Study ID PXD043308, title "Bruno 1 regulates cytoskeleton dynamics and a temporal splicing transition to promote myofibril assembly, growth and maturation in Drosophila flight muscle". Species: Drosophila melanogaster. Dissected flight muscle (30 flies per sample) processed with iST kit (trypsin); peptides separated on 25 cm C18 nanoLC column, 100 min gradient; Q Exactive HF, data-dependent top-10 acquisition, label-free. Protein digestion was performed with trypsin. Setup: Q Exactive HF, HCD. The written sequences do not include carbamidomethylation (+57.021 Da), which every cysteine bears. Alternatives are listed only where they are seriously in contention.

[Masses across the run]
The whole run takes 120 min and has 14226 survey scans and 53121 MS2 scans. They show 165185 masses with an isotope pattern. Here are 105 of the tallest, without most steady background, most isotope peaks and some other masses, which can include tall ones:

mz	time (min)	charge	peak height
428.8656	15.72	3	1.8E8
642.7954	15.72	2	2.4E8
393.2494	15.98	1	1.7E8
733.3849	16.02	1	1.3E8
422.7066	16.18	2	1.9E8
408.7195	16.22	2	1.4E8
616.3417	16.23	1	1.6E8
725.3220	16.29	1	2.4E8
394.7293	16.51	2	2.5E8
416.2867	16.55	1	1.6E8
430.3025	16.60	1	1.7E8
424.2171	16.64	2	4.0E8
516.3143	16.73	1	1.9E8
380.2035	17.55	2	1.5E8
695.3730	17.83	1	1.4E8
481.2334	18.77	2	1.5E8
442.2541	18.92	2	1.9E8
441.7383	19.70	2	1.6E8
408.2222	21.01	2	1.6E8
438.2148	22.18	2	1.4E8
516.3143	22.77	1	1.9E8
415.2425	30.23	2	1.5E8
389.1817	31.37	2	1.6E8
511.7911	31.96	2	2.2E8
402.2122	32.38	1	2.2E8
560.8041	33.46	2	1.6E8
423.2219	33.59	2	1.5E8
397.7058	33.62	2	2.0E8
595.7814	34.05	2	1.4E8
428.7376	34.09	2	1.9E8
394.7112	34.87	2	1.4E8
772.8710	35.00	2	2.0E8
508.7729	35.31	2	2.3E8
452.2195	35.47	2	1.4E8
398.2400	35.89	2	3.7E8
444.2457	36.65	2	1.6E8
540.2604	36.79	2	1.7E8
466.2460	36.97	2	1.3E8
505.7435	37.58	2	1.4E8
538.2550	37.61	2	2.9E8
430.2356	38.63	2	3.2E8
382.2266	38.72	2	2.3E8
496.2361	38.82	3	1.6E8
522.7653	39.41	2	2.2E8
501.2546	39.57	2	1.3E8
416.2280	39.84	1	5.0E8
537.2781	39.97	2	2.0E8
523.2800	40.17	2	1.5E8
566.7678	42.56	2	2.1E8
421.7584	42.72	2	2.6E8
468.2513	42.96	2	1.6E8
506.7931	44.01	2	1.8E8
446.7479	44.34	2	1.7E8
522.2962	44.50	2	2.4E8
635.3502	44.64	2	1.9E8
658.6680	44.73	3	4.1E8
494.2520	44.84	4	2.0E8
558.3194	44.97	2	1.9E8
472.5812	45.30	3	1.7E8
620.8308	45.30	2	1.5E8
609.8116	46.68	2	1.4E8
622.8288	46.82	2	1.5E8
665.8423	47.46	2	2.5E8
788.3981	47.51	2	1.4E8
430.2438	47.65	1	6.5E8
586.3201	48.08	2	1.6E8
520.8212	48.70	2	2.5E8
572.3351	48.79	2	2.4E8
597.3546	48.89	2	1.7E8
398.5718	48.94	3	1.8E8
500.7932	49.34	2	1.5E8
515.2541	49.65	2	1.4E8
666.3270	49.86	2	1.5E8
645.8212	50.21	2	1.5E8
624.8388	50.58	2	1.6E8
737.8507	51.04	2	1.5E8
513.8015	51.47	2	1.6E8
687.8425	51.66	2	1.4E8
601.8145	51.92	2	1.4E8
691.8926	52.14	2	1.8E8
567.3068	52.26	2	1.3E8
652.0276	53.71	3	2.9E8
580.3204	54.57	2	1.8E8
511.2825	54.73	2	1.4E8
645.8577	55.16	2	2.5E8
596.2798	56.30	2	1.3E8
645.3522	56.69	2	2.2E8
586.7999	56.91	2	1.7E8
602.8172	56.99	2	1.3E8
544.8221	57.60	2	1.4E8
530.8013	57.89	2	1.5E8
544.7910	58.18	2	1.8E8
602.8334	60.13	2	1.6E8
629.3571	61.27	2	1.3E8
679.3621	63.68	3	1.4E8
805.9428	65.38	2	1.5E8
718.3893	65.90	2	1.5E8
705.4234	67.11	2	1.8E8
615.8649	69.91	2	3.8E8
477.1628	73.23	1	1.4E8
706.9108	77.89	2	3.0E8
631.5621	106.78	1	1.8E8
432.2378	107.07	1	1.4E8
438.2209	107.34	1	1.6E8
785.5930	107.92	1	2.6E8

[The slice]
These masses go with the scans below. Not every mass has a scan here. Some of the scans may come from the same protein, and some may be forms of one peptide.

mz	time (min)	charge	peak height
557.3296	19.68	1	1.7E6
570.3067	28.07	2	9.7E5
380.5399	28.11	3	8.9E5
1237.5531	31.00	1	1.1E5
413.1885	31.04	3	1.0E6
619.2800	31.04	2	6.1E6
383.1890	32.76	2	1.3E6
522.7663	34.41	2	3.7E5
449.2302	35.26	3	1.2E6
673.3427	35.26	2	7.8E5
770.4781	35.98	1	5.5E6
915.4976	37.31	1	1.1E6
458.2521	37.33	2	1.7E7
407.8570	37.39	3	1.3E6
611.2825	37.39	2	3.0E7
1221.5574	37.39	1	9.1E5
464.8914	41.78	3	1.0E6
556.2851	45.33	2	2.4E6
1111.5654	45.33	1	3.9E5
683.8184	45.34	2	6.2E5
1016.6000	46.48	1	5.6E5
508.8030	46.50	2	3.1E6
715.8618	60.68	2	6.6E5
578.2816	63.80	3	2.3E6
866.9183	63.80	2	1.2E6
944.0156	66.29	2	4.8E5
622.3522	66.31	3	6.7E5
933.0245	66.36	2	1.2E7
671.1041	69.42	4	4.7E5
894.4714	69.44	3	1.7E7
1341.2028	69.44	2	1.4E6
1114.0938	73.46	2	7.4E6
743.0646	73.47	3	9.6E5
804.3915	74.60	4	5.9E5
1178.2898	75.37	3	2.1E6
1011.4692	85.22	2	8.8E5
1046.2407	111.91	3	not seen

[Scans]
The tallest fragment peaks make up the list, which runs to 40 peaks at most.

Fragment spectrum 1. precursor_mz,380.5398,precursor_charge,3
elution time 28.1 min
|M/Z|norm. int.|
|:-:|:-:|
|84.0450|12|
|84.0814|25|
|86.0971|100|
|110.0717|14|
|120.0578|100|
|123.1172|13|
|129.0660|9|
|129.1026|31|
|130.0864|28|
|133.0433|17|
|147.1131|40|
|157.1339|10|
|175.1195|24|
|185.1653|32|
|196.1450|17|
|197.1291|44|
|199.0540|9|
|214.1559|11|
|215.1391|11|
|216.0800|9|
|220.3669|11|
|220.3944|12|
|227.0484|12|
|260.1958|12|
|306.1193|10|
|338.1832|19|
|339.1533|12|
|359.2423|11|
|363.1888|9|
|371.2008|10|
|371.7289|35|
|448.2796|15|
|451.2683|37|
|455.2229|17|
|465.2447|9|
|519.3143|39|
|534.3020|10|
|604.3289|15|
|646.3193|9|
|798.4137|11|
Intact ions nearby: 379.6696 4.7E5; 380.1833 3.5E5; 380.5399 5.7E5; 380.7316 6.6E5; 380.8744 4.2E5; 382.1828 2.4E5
Marked peaks: y1 +K = 147.1131, y3 +SE = 363.1888, y5 +LQ = 604.3289, y6^2 +H = 371.2008, y7 +G = 798.4137, y1-18 = 129.1026, y1-17 = 130.0864, y8-18^2 = 455.2229, a2 = 185.1653, imm E-18 = 84.0450, imm K-17 = 84.0814, imm L/I = 86.0971, imm H = 110.0717
Top hit: VIEGHLQSEK [99%]

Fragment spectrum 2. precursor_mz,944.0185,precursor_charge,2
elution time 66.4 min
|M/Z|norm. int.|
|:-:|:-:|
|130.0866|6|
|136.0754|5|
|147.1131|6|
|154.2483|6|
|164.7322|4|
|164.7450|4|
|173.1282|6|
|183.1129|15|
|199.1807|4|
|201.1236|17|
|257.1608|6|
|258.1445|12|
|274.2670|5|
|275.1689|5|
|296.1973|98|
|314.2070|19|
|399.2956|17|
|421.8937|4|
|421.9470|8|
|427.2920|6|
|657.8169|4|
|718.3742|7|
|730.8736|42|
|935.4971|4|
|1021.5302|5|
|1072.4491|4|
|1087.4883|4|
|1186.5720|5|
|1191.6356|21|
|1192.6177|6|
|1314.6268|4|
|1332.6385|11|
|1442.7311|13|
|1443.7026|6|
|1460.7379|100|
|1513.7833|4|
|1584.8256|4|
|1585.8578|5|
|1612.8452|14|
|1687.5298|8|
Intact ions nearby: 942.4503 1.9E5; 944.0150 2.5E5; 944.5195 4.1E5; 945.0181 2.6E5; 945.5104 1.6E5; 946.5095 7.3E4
Marked peaks: y1 +K = 147.1131, y2 +Q = 275.1689, y10 = 1021.5302, y12 +GI = 1191.6356, y15 +PGD = 1460.7379, y15^2 = 730.8736, b2 +VT = 201.1236, b3 +L = 314.2070, b4 +I = 427.2920, b16 = 1513.7833, b17 +V = 1612.8452, y1-17 = 130.0866, y2-18 = 257.1608, y2-17 = 258.1445, y15-17 = 1443.7026, b2-18 = 183.1129, b3-18 = 296.1973, a2 = 173.1282, a4 = 399.2956, precursor-17^2 = 935.4971
Top hit: VTLIPGDGIGPEISAAVQK, carrying a sodium ion in place of a proton (+21.982 Da) at an undetermined site [90%]

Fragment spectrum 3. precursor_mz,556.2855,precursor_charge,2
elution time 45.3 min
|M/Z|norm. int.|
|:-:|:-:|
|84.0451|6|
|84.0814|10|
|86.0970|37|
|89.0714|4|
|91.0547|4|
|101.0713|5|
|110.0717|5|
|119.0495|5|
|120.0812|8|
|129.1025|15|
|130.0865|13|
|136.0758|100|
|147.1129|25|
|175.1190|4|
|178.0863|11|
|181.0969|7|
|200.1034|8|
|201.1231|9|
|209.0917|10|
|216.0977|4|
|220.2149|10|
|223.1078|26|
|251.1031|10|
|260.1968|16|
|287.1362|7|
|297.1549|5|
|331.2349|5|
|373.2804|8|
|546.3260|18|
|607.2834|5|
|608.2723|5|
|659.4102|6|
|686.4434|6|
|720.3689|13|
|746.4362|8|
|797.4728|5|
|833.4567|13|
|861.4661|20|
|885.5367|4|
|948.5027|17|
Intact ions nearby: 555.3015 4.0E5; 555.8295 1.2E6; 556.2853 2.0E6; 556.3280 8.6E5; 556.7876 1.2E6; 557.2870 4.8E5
Marked peaks: y1 +K = 147.1129, y2 +L = 260.1968, y3 +A = 331.2349, y5 +SQ = 546.3260, y6 +I = 659.4102, y7 +S = 746.4362, y8 +D = 861.4661, y9 +S = 948.5027, b2 +YS = 251.1031, y1-18 = 129.1025, y1-17 = 130.0865, a2 = 223.1078, QA internal = 200.1034, SI internal = 201.1231, SQ internal = 216.0977, SQA internal = 287.1362, imm Q-17 = 84.0451, imm K-17 = 84.0814, imm L/I = 86.0970, imm Q = 101.0713, imm Y = 136.0758
Top hit: YSDSISQALK [99%]
Probably co-isolated: QPAQEAIILK (2+), giving b3 = 297.1549, y3 = 373.2804, y6 = 686.4434, y8 = 885.5367

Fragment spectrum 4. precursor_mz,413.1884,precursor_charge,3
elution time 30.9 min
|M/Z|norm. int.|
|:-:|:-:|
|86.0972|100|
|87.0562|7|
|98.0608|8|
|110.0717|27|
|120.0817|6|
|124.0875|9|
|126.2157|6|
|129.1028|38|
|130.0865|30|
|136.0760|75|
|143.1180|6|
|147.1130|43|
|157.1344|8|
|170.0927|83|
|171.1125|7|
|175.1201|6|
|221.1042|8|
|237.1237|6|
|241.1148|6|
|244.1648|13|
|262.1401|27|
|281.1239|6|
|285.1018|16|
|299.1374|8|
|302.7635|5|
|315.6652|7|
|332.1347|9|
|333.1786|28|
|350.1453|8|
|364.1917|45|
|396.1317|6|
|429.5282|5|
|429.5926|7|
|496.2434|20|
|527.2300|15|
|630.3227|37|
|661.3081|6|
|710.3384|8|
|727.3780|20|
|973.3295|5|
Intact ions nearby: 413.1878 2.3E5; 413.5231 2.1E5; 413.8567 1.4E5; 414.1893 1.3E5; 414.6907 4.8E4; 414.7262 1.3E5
Marked peaks: y1 +K = 147.1130, y2 +D = 262.1401, y3 +A = 333.1786, y4 +Y = 496.2434, b2 +HM[Oxidation] = 285.1018, b4 +EL = 527.2300, y1-18 = 129.1028, y1-17 = 130.0865, b2-64 = 221.1042, b3-64 = 350.1453, b3-18 = 396.1317, imm L/I = 86.0972, imm N = 87.0562, imm H = 110.0717, imm Y = 136.0760
Top hit: HM[Oxidation]ELNTYADK [99%]

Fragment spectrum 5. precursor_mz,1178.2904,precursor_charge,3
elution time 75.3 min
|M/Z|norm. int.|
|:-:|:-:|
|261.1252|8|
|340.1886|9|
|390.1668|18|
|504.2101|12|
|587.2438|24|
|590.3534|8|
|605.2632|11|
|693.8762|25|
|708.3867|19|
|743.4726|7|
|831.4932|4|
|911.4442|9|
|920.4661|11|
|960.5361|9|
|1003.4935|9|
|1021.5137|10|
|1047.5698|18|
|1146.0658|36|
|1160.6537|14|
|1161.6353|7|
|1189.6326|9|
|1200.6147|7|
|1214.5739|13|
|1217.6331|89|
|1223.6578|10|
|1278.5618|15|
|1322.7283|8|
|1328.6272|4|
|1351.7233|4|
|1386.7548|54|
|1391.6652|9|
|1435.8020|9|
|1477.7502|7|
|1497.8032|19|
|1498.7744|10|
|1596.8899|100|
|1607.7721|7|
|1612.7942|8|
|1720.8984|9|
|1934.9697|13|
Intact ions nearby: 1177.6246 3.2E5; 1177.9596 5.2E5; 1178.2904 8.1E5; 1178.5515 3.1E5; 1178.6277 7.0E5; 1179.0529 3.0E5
Marked peaks: y6 = 590.3534, y8 +IQ = 831.4932, y9 +E = 960.5361, y10 +S = 1047.5698, y11 +I = 1160.6537, y13 +PE = 1386.7548, y13^2 = 693.8762, y15 +PL = 1596.8899, b6 = 708.3867, b8 +PD = 920.4661, b9 +T = 1021.5137, b11 +PV = 1217.6331, b13 +PY = 1477.7502, b16^2 +ENT = 911.4442, b17 +L = 1934.9697, b9-18 = 1003.4935, a11 = 1189.6326, PY internal = 261.1252, LPE internal = 340.1886, PYE internal = 390.1668, PYEN internal = 504.2101
Top hit: TIVAWHPDTPVPYENTLPLPEISEIQSSAVVK selected as M+2 [90%]

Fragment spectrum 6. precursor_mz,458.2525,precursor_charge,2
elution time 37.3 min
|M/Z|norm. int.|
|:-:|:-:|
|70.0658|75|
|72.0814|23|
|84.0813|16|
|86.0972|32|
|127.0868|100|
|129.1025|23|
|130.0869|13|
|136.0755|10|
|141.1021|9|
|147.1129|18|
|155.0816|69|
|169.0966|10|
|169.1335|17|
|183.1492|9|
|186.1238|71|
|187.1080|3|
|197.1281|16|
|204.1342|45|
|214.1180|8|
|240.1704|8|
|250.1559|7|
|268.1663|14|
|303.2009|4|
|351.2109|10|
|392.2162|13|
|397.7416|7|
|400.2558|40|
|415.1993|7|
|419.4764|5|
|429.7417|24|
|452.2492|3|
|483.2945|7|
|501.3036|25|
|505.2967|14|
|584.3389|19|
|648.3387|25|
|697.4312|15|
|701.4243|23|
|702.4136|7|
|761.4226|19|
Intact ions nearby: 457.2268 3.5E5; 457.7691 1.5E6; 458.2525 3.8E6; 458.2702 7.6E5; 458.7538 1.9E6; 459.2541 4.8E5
Marked peaks: y1 +K = 147.1129, y2 +G = 204.1342, y3 +V = 303.2009, y4 +P = 400.2558, y5 +T = 501.3036, y6 +M[Oxidation] = 648.3387, y7 +L = 761.4226, y8^2 +P = 429.7417, b2 +GP = 155.0816, b3 +L = 268.1663, b4 +M[Oxidation] = 415.1993, y1-18 = 129.1025, y1-17 = 130.0869, y2-18 = 186.1238, y2-17 = 187.1080, y5-18 = 483.2945, y6-64 = 584.3389, y8-64^2 = 397.7416, b3-18 = 250.1559, b5-64 = 452.2492, a2 = 127.0868, a3 = 240.1704, PV-28 internal = 169.1335, PV internal = 197.1281, imm P = 70.0658, imm V = 72.0814, imm K-17 = 84.0813, imm L/I = 86.0972
Top hit: GPLM[Oxidation]TPVGK [99%]

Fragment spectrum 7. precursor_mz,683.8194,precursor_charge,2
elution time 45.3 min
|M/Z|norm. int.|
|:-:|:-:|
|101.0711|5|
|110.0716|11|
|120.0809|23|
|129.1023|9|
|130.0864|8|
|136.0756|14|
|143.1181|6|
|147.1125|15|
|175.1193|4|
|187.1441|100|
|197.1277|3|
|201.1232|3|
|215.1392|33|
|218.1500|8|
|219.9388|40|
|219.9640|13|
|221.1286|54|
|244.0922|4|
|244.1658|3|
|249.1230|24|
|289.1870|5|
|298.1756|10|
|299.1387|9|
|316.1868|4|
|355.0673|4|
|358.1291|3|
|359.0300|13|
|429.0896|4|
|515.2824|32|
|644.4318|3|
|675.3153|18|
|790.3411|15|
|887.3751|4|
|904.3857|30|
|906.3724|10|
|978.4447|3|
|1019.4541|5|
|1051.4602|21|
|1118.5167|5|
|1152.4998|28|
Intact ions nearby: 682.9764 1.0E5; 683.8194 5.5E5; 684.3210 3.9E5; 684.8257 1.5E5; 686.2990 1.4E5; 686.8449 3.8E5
Marked peaks: y1 +K = 147.1125, y2 +A = 218.1500, y3 +A = 289.1870, y5 +PE = 515.2824, y6 +C = 675.3153, y7 +D = 790.3411, y8 +N = 904.3857, y9 +F = 1051.4602, y10 +T = 1152.4998, b2 +TL = 215.1392, b3 +T = 316.1868, y1-18 = 129.1023, y1-17 = 130.0864, y2-17 = 201.1232, b2-18 = 197.1277, b3-18 = 298.1756, a2 = 187.1441, TF-28 internal = 221.1286, TF internal = 249.1230, imm F = 120.0809
Top hit: TLTFNDCPEAAK [99%]

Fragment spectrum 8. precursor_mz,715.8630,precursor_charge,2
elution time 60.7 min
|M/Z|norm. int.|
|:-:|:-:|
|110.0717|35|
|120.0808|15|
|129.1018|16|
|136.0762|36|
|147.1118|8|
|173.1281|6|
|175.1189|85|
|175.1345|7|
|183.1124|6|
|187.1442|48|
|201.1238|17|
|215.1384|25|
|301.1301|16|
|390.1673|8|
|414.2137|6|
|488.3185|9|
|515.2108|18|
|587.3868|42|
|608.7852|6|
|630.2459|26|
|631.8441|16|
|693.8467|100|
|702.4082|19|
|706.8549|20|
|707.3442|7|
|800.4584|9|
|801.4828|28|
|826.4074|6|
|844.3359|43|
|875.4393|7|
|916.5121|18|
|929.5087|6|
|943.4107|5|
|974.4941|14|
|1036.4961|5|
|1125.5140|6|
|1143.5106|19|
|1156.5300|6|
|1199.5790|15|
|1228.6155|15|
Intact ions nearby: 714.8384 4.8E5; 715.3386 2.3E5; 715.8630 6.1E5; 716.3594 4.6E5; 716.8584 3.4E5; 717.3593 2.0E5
Marked peaks: y1 +R = 175.1189, y4 +VTI = 488.3185, y5 +V = 587.3868, y6 +D = 702.4082, y7 +V = 801.4828, y8 +D = 916.5121, y10^2 +YD[Cation:Na] = 608.7852, b2 +TL = 215.1384, b4 +YD[Cation:Na] = 515.2108, b5 +D = 630.2459, b7 +VD = 844.3359, b8 +V = 943.4107, b10 +VT = 1143.5106, y9-17 = 1036.4961, y10-17 = 1199.5790, b10-18 = 1125.5140, a2 = 187.1442, precursor-18^2 = 706.8549, precursor-17^2 = 707.3442, VT-28 internal = 173.1281, VT-18 internal = 183.1124, VT internal = 201.1238, imm Y = 136.0762
Top hit: TLYDDVDVVTIR plus a sodium ion in place of a proton (+21.982 Da), site not determined [90%]

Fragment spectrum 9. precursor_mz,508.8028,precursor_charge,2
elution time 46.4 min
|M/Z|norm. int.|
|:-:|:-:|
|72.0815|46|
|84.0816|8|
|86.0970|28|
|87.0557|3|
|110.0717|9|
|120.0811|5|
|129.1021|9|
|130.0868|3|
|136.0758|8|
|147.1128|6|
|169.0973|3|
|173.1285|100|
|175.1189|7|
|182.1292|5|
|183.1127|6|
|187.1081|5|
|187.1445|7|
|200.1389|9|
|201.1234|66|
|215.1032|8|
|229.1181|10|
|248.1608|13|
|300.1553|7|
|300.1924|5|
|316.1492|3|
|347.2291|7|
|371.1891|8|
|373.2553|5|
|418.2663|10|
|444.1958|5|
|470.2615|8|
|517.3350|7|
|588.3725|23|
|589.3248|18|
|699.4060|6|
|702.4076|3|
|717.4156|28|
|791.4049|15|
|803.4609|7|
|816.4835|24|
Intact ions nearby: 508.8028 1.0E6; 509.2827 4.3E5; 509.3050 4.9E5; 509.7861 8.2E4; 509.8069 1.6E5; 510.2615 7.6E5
Marked peaks: y1 +K = 147.1128, y2 +T = 248.1608, y3 +V = 347.2291, y4 +A = 418.2663, y5 +V = 517.3350, y6 +A = 588.3725, y7 +E = 717.4156, y8 +V = 816.4835, b2 +SL = 201.1234, b3 +V = 300.1924, y1-18 = 129.1021, y1-17 = 130.0868, y7-18 = 699.4060, b2-18 = 183.1127, a2 = 173.1285, VE internal = 229.1181, VEA internal = 300.1553, imm V = 72.0815, imm K-17 = 84.0816, imm L/I = 86.0970
Top hit: SLVEAVAVTK [99%]

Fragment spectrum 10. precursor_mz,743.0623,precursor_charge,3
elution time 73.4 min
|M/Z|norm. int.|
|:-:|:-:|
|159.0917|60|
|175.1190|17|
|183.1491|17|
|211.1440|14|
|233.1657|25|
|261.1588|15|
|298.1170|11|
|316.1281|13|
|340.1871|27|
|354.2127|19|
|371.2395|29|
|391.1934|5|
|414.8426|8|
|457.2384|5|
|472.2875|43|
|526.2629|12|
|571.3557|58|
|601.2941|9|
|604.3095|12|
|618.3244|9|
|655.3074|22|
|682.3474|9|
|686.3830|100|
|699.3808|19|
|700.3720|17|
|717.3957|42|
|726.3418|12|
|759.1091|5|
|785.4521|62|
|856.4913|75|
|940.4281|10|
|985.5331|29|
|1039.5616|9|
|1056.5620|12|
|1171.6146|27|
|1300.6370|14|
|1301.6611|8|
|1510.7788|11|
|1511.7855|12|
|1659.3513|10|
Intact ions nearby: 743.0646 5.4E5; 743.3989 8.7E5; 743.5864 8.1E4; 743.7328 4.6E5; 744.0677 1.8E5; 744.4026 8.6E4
Marked peaks: y1 +R = 175.1190, y3 +PV = 371.2395, y4 +T = 472.2875, y5 +V = 571.3557, y6 +D = 686.3830, y7 +V = 785.4521, y8 +A = 856.4913, y9 +E = 985.5331, y10 +W = 1171.6146, y11 +E = 1300.6370, y13 +PI = 1510.7788, b2 +IF = 261.1588, b6 = 618.3244, b7 +V = 717.3957, b10 +PIE = 1056.5620, y3-17 = 354.2127, b6-17 = 601.2941, b7-18 = 699.3808, b7-17 = 700.3720, a2 = 233.1657, PI-28 internal = 183.1491, PI internal = 211.1440, EW-18 internal = 298.1170, EW internal = 316.1281, PIE internal = 340.1871, PIEW internal = 526.2629, PIEWE internal = 655.3074, PIEWEA internal = 726.3418, imm W = 159.0917, y13 iso1 = 1511.7855
Top hit: IFTAANVPIEWEAVDVTPVR [99%]

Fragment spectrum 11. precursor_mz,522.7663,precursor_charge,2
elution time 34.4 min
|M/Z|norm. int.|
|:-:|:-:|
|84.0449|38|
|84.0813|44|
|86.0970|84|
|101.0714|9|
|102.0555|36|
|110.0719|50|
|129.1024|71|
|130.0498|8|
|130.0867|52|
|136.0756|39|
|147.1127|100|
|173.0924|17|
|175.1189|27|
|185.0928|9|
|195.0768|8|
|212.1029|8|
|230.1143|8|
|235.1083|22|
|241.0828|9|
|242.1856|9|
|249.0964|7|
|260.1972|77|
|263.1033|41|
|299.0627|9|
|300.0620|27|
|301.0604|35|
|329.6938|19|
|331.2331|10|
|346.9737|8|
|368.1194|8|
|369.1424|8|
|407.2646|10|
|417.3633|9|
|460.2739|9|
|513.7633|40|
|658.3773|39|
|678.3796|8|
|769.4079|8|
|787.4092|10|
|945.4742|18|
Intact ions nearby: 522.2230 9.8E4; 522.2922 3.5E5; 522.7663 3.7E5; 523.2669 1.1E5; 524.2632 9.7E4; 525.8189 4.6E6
Marked peaks: y1 +K = 147.1127, y2 +L = 260.1972, y3 +A = 331.2331, y4 +E = 460.2739, y6 +PT = 658.3773, y6^2 = 329.6938, y7 +E = 787.4092, y1-18 = 129.1024, y1-17 = 130.0867, y2-18 = 242.1856, y7-18 = 769.4079, b2-17 = 241.0828, b3-18 = 369.1424, a1 = 101.0714, a2 = 230.1143, precursor-18^2 = 513.7633, imm E-18 = 84.0449, imm K-17 = 84.0813, imm L/I = 86.0970, imm E = 102.0555
Top hit: QEEPTEALK [99%]

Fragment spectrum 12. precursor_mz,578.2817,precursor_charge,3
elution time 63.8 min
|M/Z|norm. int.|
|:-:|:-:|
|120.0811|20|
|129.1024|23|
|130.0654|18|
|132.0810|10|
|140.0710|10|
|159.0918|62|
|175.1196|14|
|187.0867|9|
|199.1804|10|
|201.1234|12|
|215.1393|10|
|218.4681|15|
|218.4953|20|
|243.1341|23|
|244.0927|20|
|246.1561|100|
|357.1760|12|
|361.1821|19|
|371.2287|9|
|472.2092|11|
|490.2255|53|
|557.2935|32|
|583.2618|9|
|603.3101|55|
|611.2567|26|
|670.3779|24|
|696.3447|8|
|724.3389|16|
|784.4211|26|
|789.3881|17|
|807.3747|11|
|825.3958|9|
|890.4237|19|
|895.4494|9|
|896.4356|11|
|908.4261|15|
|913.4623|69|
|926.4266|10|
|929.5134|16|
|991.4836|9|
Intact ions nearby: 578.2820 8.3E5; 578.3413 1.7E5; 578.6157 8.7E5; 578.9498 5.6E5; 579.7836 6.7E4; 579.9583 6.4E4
Marked peaks: y1 +R = 175.1196, y2 +A = 246.1561, y3 +D = 361.1821, y4 +E = 490.2255, y5 +L = 603.3101, y6 +W = 789.3881, y8 +TT = 991.4836, b5-18 = 611.2567, b6-18 = 724.3389, b7-18 = 825.3958, LT internal = 215.1393, LE internal = 243.1341, imm F = 120.0811, imm W = 159.0918
Top hit: ETFNHLTTWLEDAR [99%]

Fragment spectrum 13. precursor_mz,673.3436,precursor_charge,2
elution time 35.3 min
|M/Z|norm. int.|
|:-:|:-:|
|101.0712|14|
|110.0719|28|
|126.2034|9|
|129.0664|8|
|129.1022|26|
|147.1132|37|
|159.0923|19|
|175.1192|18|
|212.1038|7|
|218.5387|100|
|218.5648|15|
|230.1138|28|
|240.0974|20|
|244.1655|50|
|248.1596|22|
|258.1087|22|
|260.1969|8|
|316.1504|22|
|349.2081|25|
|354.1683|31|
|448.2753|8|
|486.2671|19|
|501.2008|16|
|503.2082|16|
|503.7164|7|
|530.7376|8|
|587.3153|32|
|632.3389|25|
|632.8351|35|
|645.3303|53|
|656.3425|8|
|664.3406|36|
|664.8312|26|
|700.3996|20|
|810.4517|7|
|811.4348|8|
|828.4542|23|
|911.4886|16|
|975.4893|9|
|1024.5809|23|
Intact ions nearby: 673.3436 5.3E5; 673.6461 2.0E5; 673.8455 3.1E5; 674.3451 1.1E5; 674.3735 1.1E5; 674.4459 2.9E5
Marked peaks: y1 +K = 147.1132, y2 +T = 248.1596, y3 +T = 349.2081, y4 +H = 486.2671, y5 +T = 587.3153, y6 +L = 700.3996, y7 +Q = 828.4542, y8 +M[Oxidation] = 975.4893, b2 +QE = 258.1087, y1-18 = 129.1022, y7-18 = 810.4517, y7-17 = 811.4348, y8-64 = 911.4886, y9-64 = 1024.5809, b2-18 = 240.0974, b3-17 = 354.1683, b4-17 = 501.2008, a1 = 101.0712, a2 = 230.1138, precursor-18^2 = 664.3406, precursor-17^2 = 664.8312, imm H = 110.0719
Top hit: QELM[Oxidation]QLTHTTK [99%]

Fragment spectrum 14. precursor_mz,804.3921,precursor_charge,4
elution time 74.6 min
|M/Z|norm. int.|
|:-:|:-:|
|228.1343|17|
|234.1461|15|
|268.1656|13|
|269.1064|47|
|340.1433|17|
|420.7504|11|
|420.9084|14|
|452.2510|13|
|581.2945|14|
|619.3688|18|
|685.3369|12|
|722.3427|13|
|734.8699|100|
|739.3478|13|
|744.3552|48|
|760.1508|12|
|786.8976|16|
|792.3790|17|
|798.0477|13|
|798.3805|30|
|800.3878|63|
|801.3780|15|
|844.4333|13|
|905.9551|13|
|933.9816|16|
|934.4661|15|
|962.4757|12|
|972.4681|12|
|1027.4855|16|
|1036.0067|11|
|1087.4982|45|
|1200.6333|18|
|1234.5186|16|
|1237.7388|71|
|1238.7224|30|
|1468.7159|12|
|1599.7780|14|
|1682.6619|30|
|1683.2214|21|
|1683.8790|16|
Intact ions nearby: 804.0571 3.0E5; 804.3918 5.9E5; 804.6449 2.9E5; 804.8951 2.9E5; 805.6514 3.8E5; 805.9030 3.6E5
Marked peaks: no ion series assigned
Top hit: unknown

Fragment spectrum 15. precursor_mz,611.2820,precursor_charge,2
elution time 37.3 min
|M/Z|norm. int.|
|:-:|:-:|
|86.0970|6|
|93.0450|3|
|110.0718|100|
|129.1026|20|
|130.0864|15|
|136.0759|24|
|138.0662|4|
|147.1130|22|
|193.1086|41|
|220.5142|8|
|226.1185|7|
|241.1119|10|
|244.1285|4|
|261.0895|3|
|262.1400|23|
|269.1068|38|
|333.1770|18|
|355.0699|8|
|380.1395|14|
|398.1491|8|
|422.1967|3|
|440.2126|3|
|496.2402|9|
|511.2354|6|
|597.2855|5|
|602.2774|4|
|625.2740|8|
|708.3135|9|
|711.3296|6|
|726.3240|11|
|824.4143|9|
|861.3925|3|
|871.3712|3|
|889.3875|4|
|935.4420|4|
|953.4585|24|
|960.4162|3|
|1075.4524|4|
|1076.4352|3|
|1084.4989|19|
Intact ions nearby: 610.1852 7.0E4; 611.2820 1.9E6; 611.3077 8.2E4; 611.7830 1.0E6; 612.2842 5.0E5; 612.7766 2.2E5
Relative to scan 4, this peptide measures about 15.99 Da lighter. Recurring here: that scan's y1, y2, y3 and y4. Shifted by that mass: that scan's b2 to 269.1068, b4 to 511.2354.
Marked peaks: y1 +K = 147.1130, y2 +D = 262.1400, y3 +A = 333.1770, y4 +Y = 496.2402, y5 +T = 597.2855, y6 +N = 711.3296, y7 +L = 824.4143, y8 +E = 953.4585, y9 +M = 1084.4989, b2 +HM = 269.1068, b3 +E = 398.1491, b4 +L = 511.2354, b5 +N = 625.2740, b6 +T = 726.3240, b7 +Y = 889.3875, b8 +A = 960.4162, b9 +D = 1075.4524, y1-18 = 129.1026, y1-17 = 130.0864, y2-18 = 244.1285, y8-18 = 935.4420, b3-18 = 380.1395, b6-18 = 708.3135, b7-18 = 871.3712, a2 = 241.1119, a7 = 861.3925, precursor-18^2 = 602.2774, ME internal = 261.0895, imm L/I = 86.0970, imm H = 110.0718, imm Y = 136.0759
Top hit: HMELNTYADK [99%]

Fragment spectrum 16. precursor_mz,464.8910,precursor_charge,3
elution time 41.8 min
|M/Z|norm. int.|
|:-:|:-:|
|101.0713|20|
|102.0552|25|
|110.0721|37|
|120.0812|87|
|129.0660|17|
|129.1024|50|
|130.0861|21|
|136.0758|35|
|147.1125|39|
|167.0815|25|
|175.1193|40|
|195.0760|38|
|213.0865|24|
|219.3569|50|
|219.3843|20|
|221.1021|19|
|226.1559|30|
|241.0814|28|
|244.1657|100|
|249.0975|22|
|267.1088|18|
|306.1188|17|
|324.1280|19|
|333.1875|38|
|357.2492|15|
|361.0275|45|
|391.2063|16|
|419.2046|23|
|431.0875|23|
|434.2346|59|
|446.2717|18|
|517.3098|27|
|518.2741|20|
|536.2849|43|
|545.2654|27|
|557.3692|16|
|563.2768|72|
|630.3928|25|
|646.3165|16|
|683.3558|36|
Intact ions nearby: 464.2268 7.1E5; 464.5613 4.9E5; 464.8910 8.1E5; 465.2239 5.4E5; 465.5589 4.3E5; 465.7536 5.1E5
Marked peaks: y1 +R = 175.1193, y3 +SA = 333.1875, y4 +T = 434.2346, y5 +E = 563.2768, b2 +EH = 267.1088, b3 +G = 324.1280, b5 +LV = 536.2849, b6 +F = 683.3558, y5-18 = 545.2654, y6-64 = 646.3165, b2-18 = 249.0975, b3-18 = 306.1188, b4-18 = 419.2046, b5-18 = 518.2741, a1 = 102.0552, imm H = 110.0721, imm F = 120.0812
Top hit: EHGLVFM[Oxidation]ETSAR [99%]

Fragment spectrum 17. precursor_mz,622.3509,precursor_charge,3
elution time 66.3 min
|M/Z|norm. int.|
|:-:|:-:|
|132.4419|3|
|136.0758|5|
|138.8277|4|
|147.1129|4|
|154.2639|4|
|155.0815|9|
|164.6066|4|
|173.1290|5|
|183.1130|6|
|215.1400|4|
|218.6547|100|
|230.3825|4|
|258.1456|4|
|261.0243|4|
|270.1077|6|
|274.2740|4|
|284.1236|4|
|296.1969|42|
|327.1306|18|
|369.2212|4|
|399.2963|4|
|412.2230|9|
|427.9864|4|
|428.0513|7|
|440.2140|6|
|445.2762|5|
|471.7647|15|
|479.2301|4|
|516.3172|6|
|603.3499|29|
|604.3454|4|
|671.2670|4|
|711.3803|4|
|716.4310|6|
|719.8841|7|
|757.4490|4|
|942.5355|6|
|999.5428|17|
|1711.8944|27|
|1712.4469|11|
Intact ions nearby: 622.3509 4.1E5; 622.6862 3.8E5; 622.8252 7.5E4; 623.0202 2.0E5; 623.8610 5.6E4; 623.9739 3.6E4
Compared with scan 2, this peptide measures about 21.99 Da lighter. Recurring here: that scan's y1. Shifted by that mass, divided by the ion's charge: that scan's y10 to 999.5428, y15^2 to 719.8841.
Marked peaks: y1 +K = 147.1129, y4 +AVQ = 445.2762, y5 +A = 516.3172, y6 +S = 603.3499, y7 +I = 716.4310, y9 +PE = 942.5355, y9^2 = 471.7647, y10 +G = 999.5428, y15^2 = 719.8841, y2-17 = 258.1456, y15-17^2 = 711.3803, b2-18 = 183.1130, b3-18 = 296.1969, a2 = 173.1290, PGD internal = 270.1077, GPE internal = 284.1236, PGDG internal = 327.1306, PGDGI internal = 440.2140
Top hit: VTLIPGDGIGPEISAAVQK [90%]

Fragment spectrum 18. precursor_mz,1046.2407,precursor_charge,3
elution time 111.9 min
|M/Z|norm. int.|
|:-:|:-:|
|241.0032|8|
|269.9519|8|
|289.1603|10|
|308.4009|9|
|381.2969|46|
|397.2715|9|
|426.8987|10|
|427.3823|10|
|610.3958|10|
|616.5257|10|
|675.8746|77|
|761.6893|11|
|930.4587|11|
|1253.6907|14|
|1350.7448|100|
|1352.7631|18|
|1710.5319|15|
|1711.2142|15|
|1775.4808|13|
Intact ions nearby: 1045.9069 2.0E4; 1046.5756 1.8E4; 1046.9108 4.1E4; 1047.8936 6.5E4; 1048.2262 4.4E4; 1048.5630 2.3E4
Marked peaks: no ion series assigned
Top hit: no peptide assigned

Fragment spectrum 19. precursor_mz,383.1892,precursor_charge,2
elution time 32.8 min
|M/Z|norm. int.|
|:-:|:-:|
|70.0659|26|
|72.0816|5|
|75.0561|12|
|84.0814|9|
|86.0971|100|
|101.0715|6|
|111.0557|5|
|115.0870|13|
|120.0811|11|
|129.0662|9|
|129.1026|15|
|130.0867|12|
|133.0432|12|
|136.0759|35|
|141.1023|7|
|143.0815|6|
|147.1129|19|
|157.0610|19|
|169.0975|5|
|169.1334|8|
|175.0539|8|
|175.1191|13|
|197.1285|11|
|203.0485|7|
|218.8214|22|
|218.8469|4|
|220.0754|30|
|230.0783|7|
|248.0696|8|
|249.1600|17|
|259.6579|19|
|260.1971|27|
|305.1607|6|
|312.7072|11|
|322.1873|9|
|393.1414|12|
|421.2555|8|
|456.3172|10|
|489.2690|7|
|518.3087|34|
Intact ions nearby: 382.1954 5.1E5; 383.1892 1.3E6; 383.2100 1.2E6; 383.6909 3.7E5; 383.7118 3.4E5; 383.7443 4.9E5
Marked peaks: no ion series assigned
Top hit: unidentified

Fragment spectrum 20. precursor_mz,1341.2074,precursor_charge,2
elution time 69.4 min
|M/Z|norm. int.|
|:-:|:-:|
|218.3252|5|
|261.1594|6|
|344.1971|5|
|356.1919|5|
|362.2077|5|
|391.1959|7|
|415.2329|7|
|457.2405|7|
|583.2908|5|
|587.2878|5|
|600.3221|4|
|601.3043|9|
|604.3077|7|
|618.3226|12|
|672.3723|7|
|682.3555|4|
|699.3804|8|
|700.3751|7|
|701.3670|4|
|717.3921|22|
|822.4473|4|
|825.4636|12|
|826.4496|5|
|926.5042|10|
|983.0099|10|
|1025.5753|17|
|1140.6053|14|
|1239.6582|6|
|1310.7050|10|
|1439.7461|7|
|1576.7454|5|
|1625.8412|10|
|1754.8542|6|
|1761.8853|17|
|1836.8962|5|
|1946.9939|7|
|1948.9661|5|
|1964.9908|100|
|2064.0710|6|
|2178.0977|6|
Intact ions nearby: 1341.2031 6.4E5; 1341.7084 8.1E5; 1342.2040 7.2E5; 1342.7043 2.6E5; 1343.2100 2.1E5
Relative to scan 10, the neutral mass is about 454.24 Da heavier. Shared peaks include scan 10's b2, b6 and b7. Shifted by that mass: scan 10's y3 to 825.4636 (y8 here), y4 to 926.5042 (y9 here), y5 to 1025.5753 (y10 here), y6 to 1140.6053 (y11 here), y8 to 1310.7050 (y13 here).
Marked peaks: y8 = 825.4636, y9 +T = 926.5042, y10 +V = 1025.5753, y11 +D = 1140.6053, y12 +V = 1239.6582, y13 +A = 1310.7050, y14 +E = 1439.7461, y15 +W = 1625.8412, y16 +E = 1754.8542, y18 +PI = 1964.9908, y18^2 = 983.0099, y19 +V = 2064.0710, y20 +N = 2178.0977, b2 +IF = 261.1594, b3 +T = 362.2077, b6 +AAN = 618.3226, b7 +V = 717.3921, y18-18 = 1946.9939, b3-18 = 344.1971, b4-18 = 415.2329, b6-18 = 600.3221, b6-17 = 601.3043, b7-18 = 699.3804, b7-17 = 700.3751, AANV internal = 356.1919, FTAA internal = 391.1959
Top hit: IFTAANVPIEWEAVDVTPVRGPDGK [99%]

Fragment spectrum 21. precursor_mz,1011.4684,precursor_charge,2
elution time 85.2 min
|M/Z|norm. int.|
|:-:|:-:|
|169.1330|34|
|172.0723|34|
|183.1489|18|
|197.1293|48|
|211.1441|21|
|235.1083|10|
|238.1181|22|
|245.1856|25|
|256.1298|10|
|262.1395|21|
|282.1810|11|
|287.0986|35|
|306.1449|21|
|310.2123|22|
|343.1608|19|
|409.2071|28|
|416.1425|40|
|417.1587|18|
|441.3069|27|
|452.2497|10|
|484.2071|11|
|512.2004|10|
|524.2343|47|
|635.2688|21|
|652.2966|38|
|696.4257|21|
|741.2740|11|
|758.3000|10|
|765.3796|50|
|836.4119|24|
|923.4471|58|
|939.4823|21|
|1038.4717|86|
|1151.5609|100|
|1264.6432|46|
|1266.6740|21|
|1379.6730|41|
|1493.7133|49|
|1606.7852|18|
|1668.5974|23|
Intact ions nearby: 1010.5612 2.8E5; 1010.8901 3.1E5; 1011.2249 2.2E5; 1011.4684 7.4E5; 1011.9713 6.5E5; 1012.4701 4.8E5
Marked peaks: y2 +DK = 262.1395, y3 +F = 409.2071, y4 +D = 524.2343, y5 +Q = 652.2966, y6 +L = 765.3796, y7 +A = 836.4119, y8 +S = 923.4471, y9 +D = 1038.4717, y10 +L = 1151.5609, y11 +L = 1264.6432, y12 +D = 1379.6730, y13 +N = 1493.7133, y14 +L = 1606.7852, b2 +NG = 172.0723, b3 +D = 287.0986, b4 +E = 416.1425, b7 +LND = 758.3000, y5-17 = 635.2688, b5-17 = 512.2004, b7-17 = 741.2740, LND internal = 343.1608
Top hit: NGDELNDLLDSALQDFDK [99%]

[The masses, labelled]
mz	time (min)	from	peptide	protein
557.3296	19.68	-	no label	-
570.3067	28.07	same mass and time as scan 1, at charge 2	VIEGHLQSEK	Peroxin-19 (H0RND5)
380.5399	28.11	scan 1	VIEGHLQSEK	Peroxin-19 (H0RND5)
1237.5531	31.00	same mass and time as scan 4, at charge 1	HM[Oxidation]ELNTYADK	Idh3a
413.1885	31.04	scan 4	HM[Oxidation]ELNTYADK	Idh3a
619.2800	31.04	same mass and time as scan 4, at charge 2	HM[Oxidation]ELNTYADK	Idh3a
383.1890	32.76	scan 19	no label	-
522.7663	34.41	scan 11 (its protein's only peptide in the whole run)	QEEPTEALK	ImpE1 (rests on one peptide)
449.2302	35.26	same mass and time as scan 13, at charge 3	QELM[Oxidation]QLTHTTK	mRpL42
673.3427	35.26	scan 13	QELM[Oxidation]QLTHTTK	mRpL42
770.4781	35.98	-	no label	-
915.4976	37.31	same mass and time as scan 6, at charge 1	GPLM[Oxidation]TPVGK	Idh3a
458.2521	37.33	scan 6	GPLM[Oxidation]TPVGK	Idh3a
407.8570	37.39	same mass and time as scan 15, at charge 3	HMELNTYADK	Idh3a
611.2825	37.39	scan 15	HMELNTYADK	Idh3a
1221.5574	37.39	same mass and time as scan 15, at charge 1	HMELNTYADK	Idh3a
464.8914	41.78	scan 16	EHGLVFM[Oxidation]ETSAR	Rab2
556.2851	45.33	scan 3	YSDSISQALK	Peroxin-19 (H0RND5)
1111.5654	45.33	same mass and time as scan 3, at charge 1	YSDSISQALK	Peroxin-19 (H0RND5)
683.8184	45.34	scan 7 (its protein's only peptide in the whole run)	TLTFNDCPEAAK	Dolichol-phosphate mannosyltransferase subunit 3 (B3DMY4) (rests on one peptide)
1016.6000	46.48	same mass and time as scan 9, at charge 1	SLVEAVAVTK	mRpL42
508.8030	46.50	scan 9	SLVEAVAVTK	mRpL42
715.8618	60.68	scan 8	TLYDDVDVVTIR with a sodium ion in place of a proton (+21.982 Da); the site is not settled	Idh3a
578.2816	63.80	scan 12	ETFNHLTTWLEDAR	Rab2
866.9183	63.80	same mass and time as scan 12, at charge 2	ETFNHLTTWLEDAR	Rab2
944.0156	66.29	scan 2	VTLIPGDGIGPEISAAVQK, carrying a sodium ion in place of a proton (+21.982 Da) at an undetermined site	Idh3a
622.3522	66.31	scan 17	VTLIPGDGIGPEISAAVQK	Idh3a
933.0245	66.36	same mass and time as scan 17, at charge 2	VTLIPGDGIGPEISAAVQK	Idh3a
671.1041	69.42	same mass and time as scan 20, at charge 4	IFTAANVPIEWEAVDVTPVRGPDGK	Idh3a
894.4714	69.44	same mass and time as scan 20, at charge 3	IFTAANVPIEWEAVDVTPVRGPDGK	Idh3a
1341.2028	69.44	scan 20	IFTAANVPIEWEAVDVTPVRGPDGK	Idh3a
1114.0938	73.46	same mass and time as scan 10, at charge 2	IFTAANVPIEWEAVDVTPVR	Idh3a
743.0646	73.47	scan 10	IFTAANVPIEWEAVDVTPVR	Idh3a
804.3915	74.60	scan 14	no label	-
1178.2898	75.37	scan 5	TIVAWHPDTPVPYENTLPLPEISEIQSSAVVK selected as M+2	mRpL42
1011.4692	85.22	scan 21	NGDELNDLLDSALQDFDK	Peroxin-19 (H0RND5)
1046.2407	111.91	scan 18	no label	-

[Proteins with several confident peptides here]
- Scans 1, 3 and 21: 3 peptides of Peroxin-19 (CG5325-RA, H0RND5). These scans cover residues 23-40, 135-144 and 238-247 of its 308 residues.
- Scans 2, 4, 6, 8, 10, 15, 17 and 20: 6 peptides of Probable isocitrate dehydrogenase [NAD] subunit alpha, mitochondrial (Idh3a, Q9VWH4). These scans cover residues 50-93, 113-121, 151-162 and 332-341 of its 377 residues.
- Scans 5, 9 and 13: 3 peptides of Large ribosomal subunit protein mL42 (mRpL42, Q7K0A0). These scans cover residues 27-36, 40-71 and 92-102 of its 124 residues.
- Scans 12 and 16: 2 peptides of Ras-related protein Rab-2 (Rab2, O18333). These scans cover residues 92-105 and 140-151 of its 213 residues.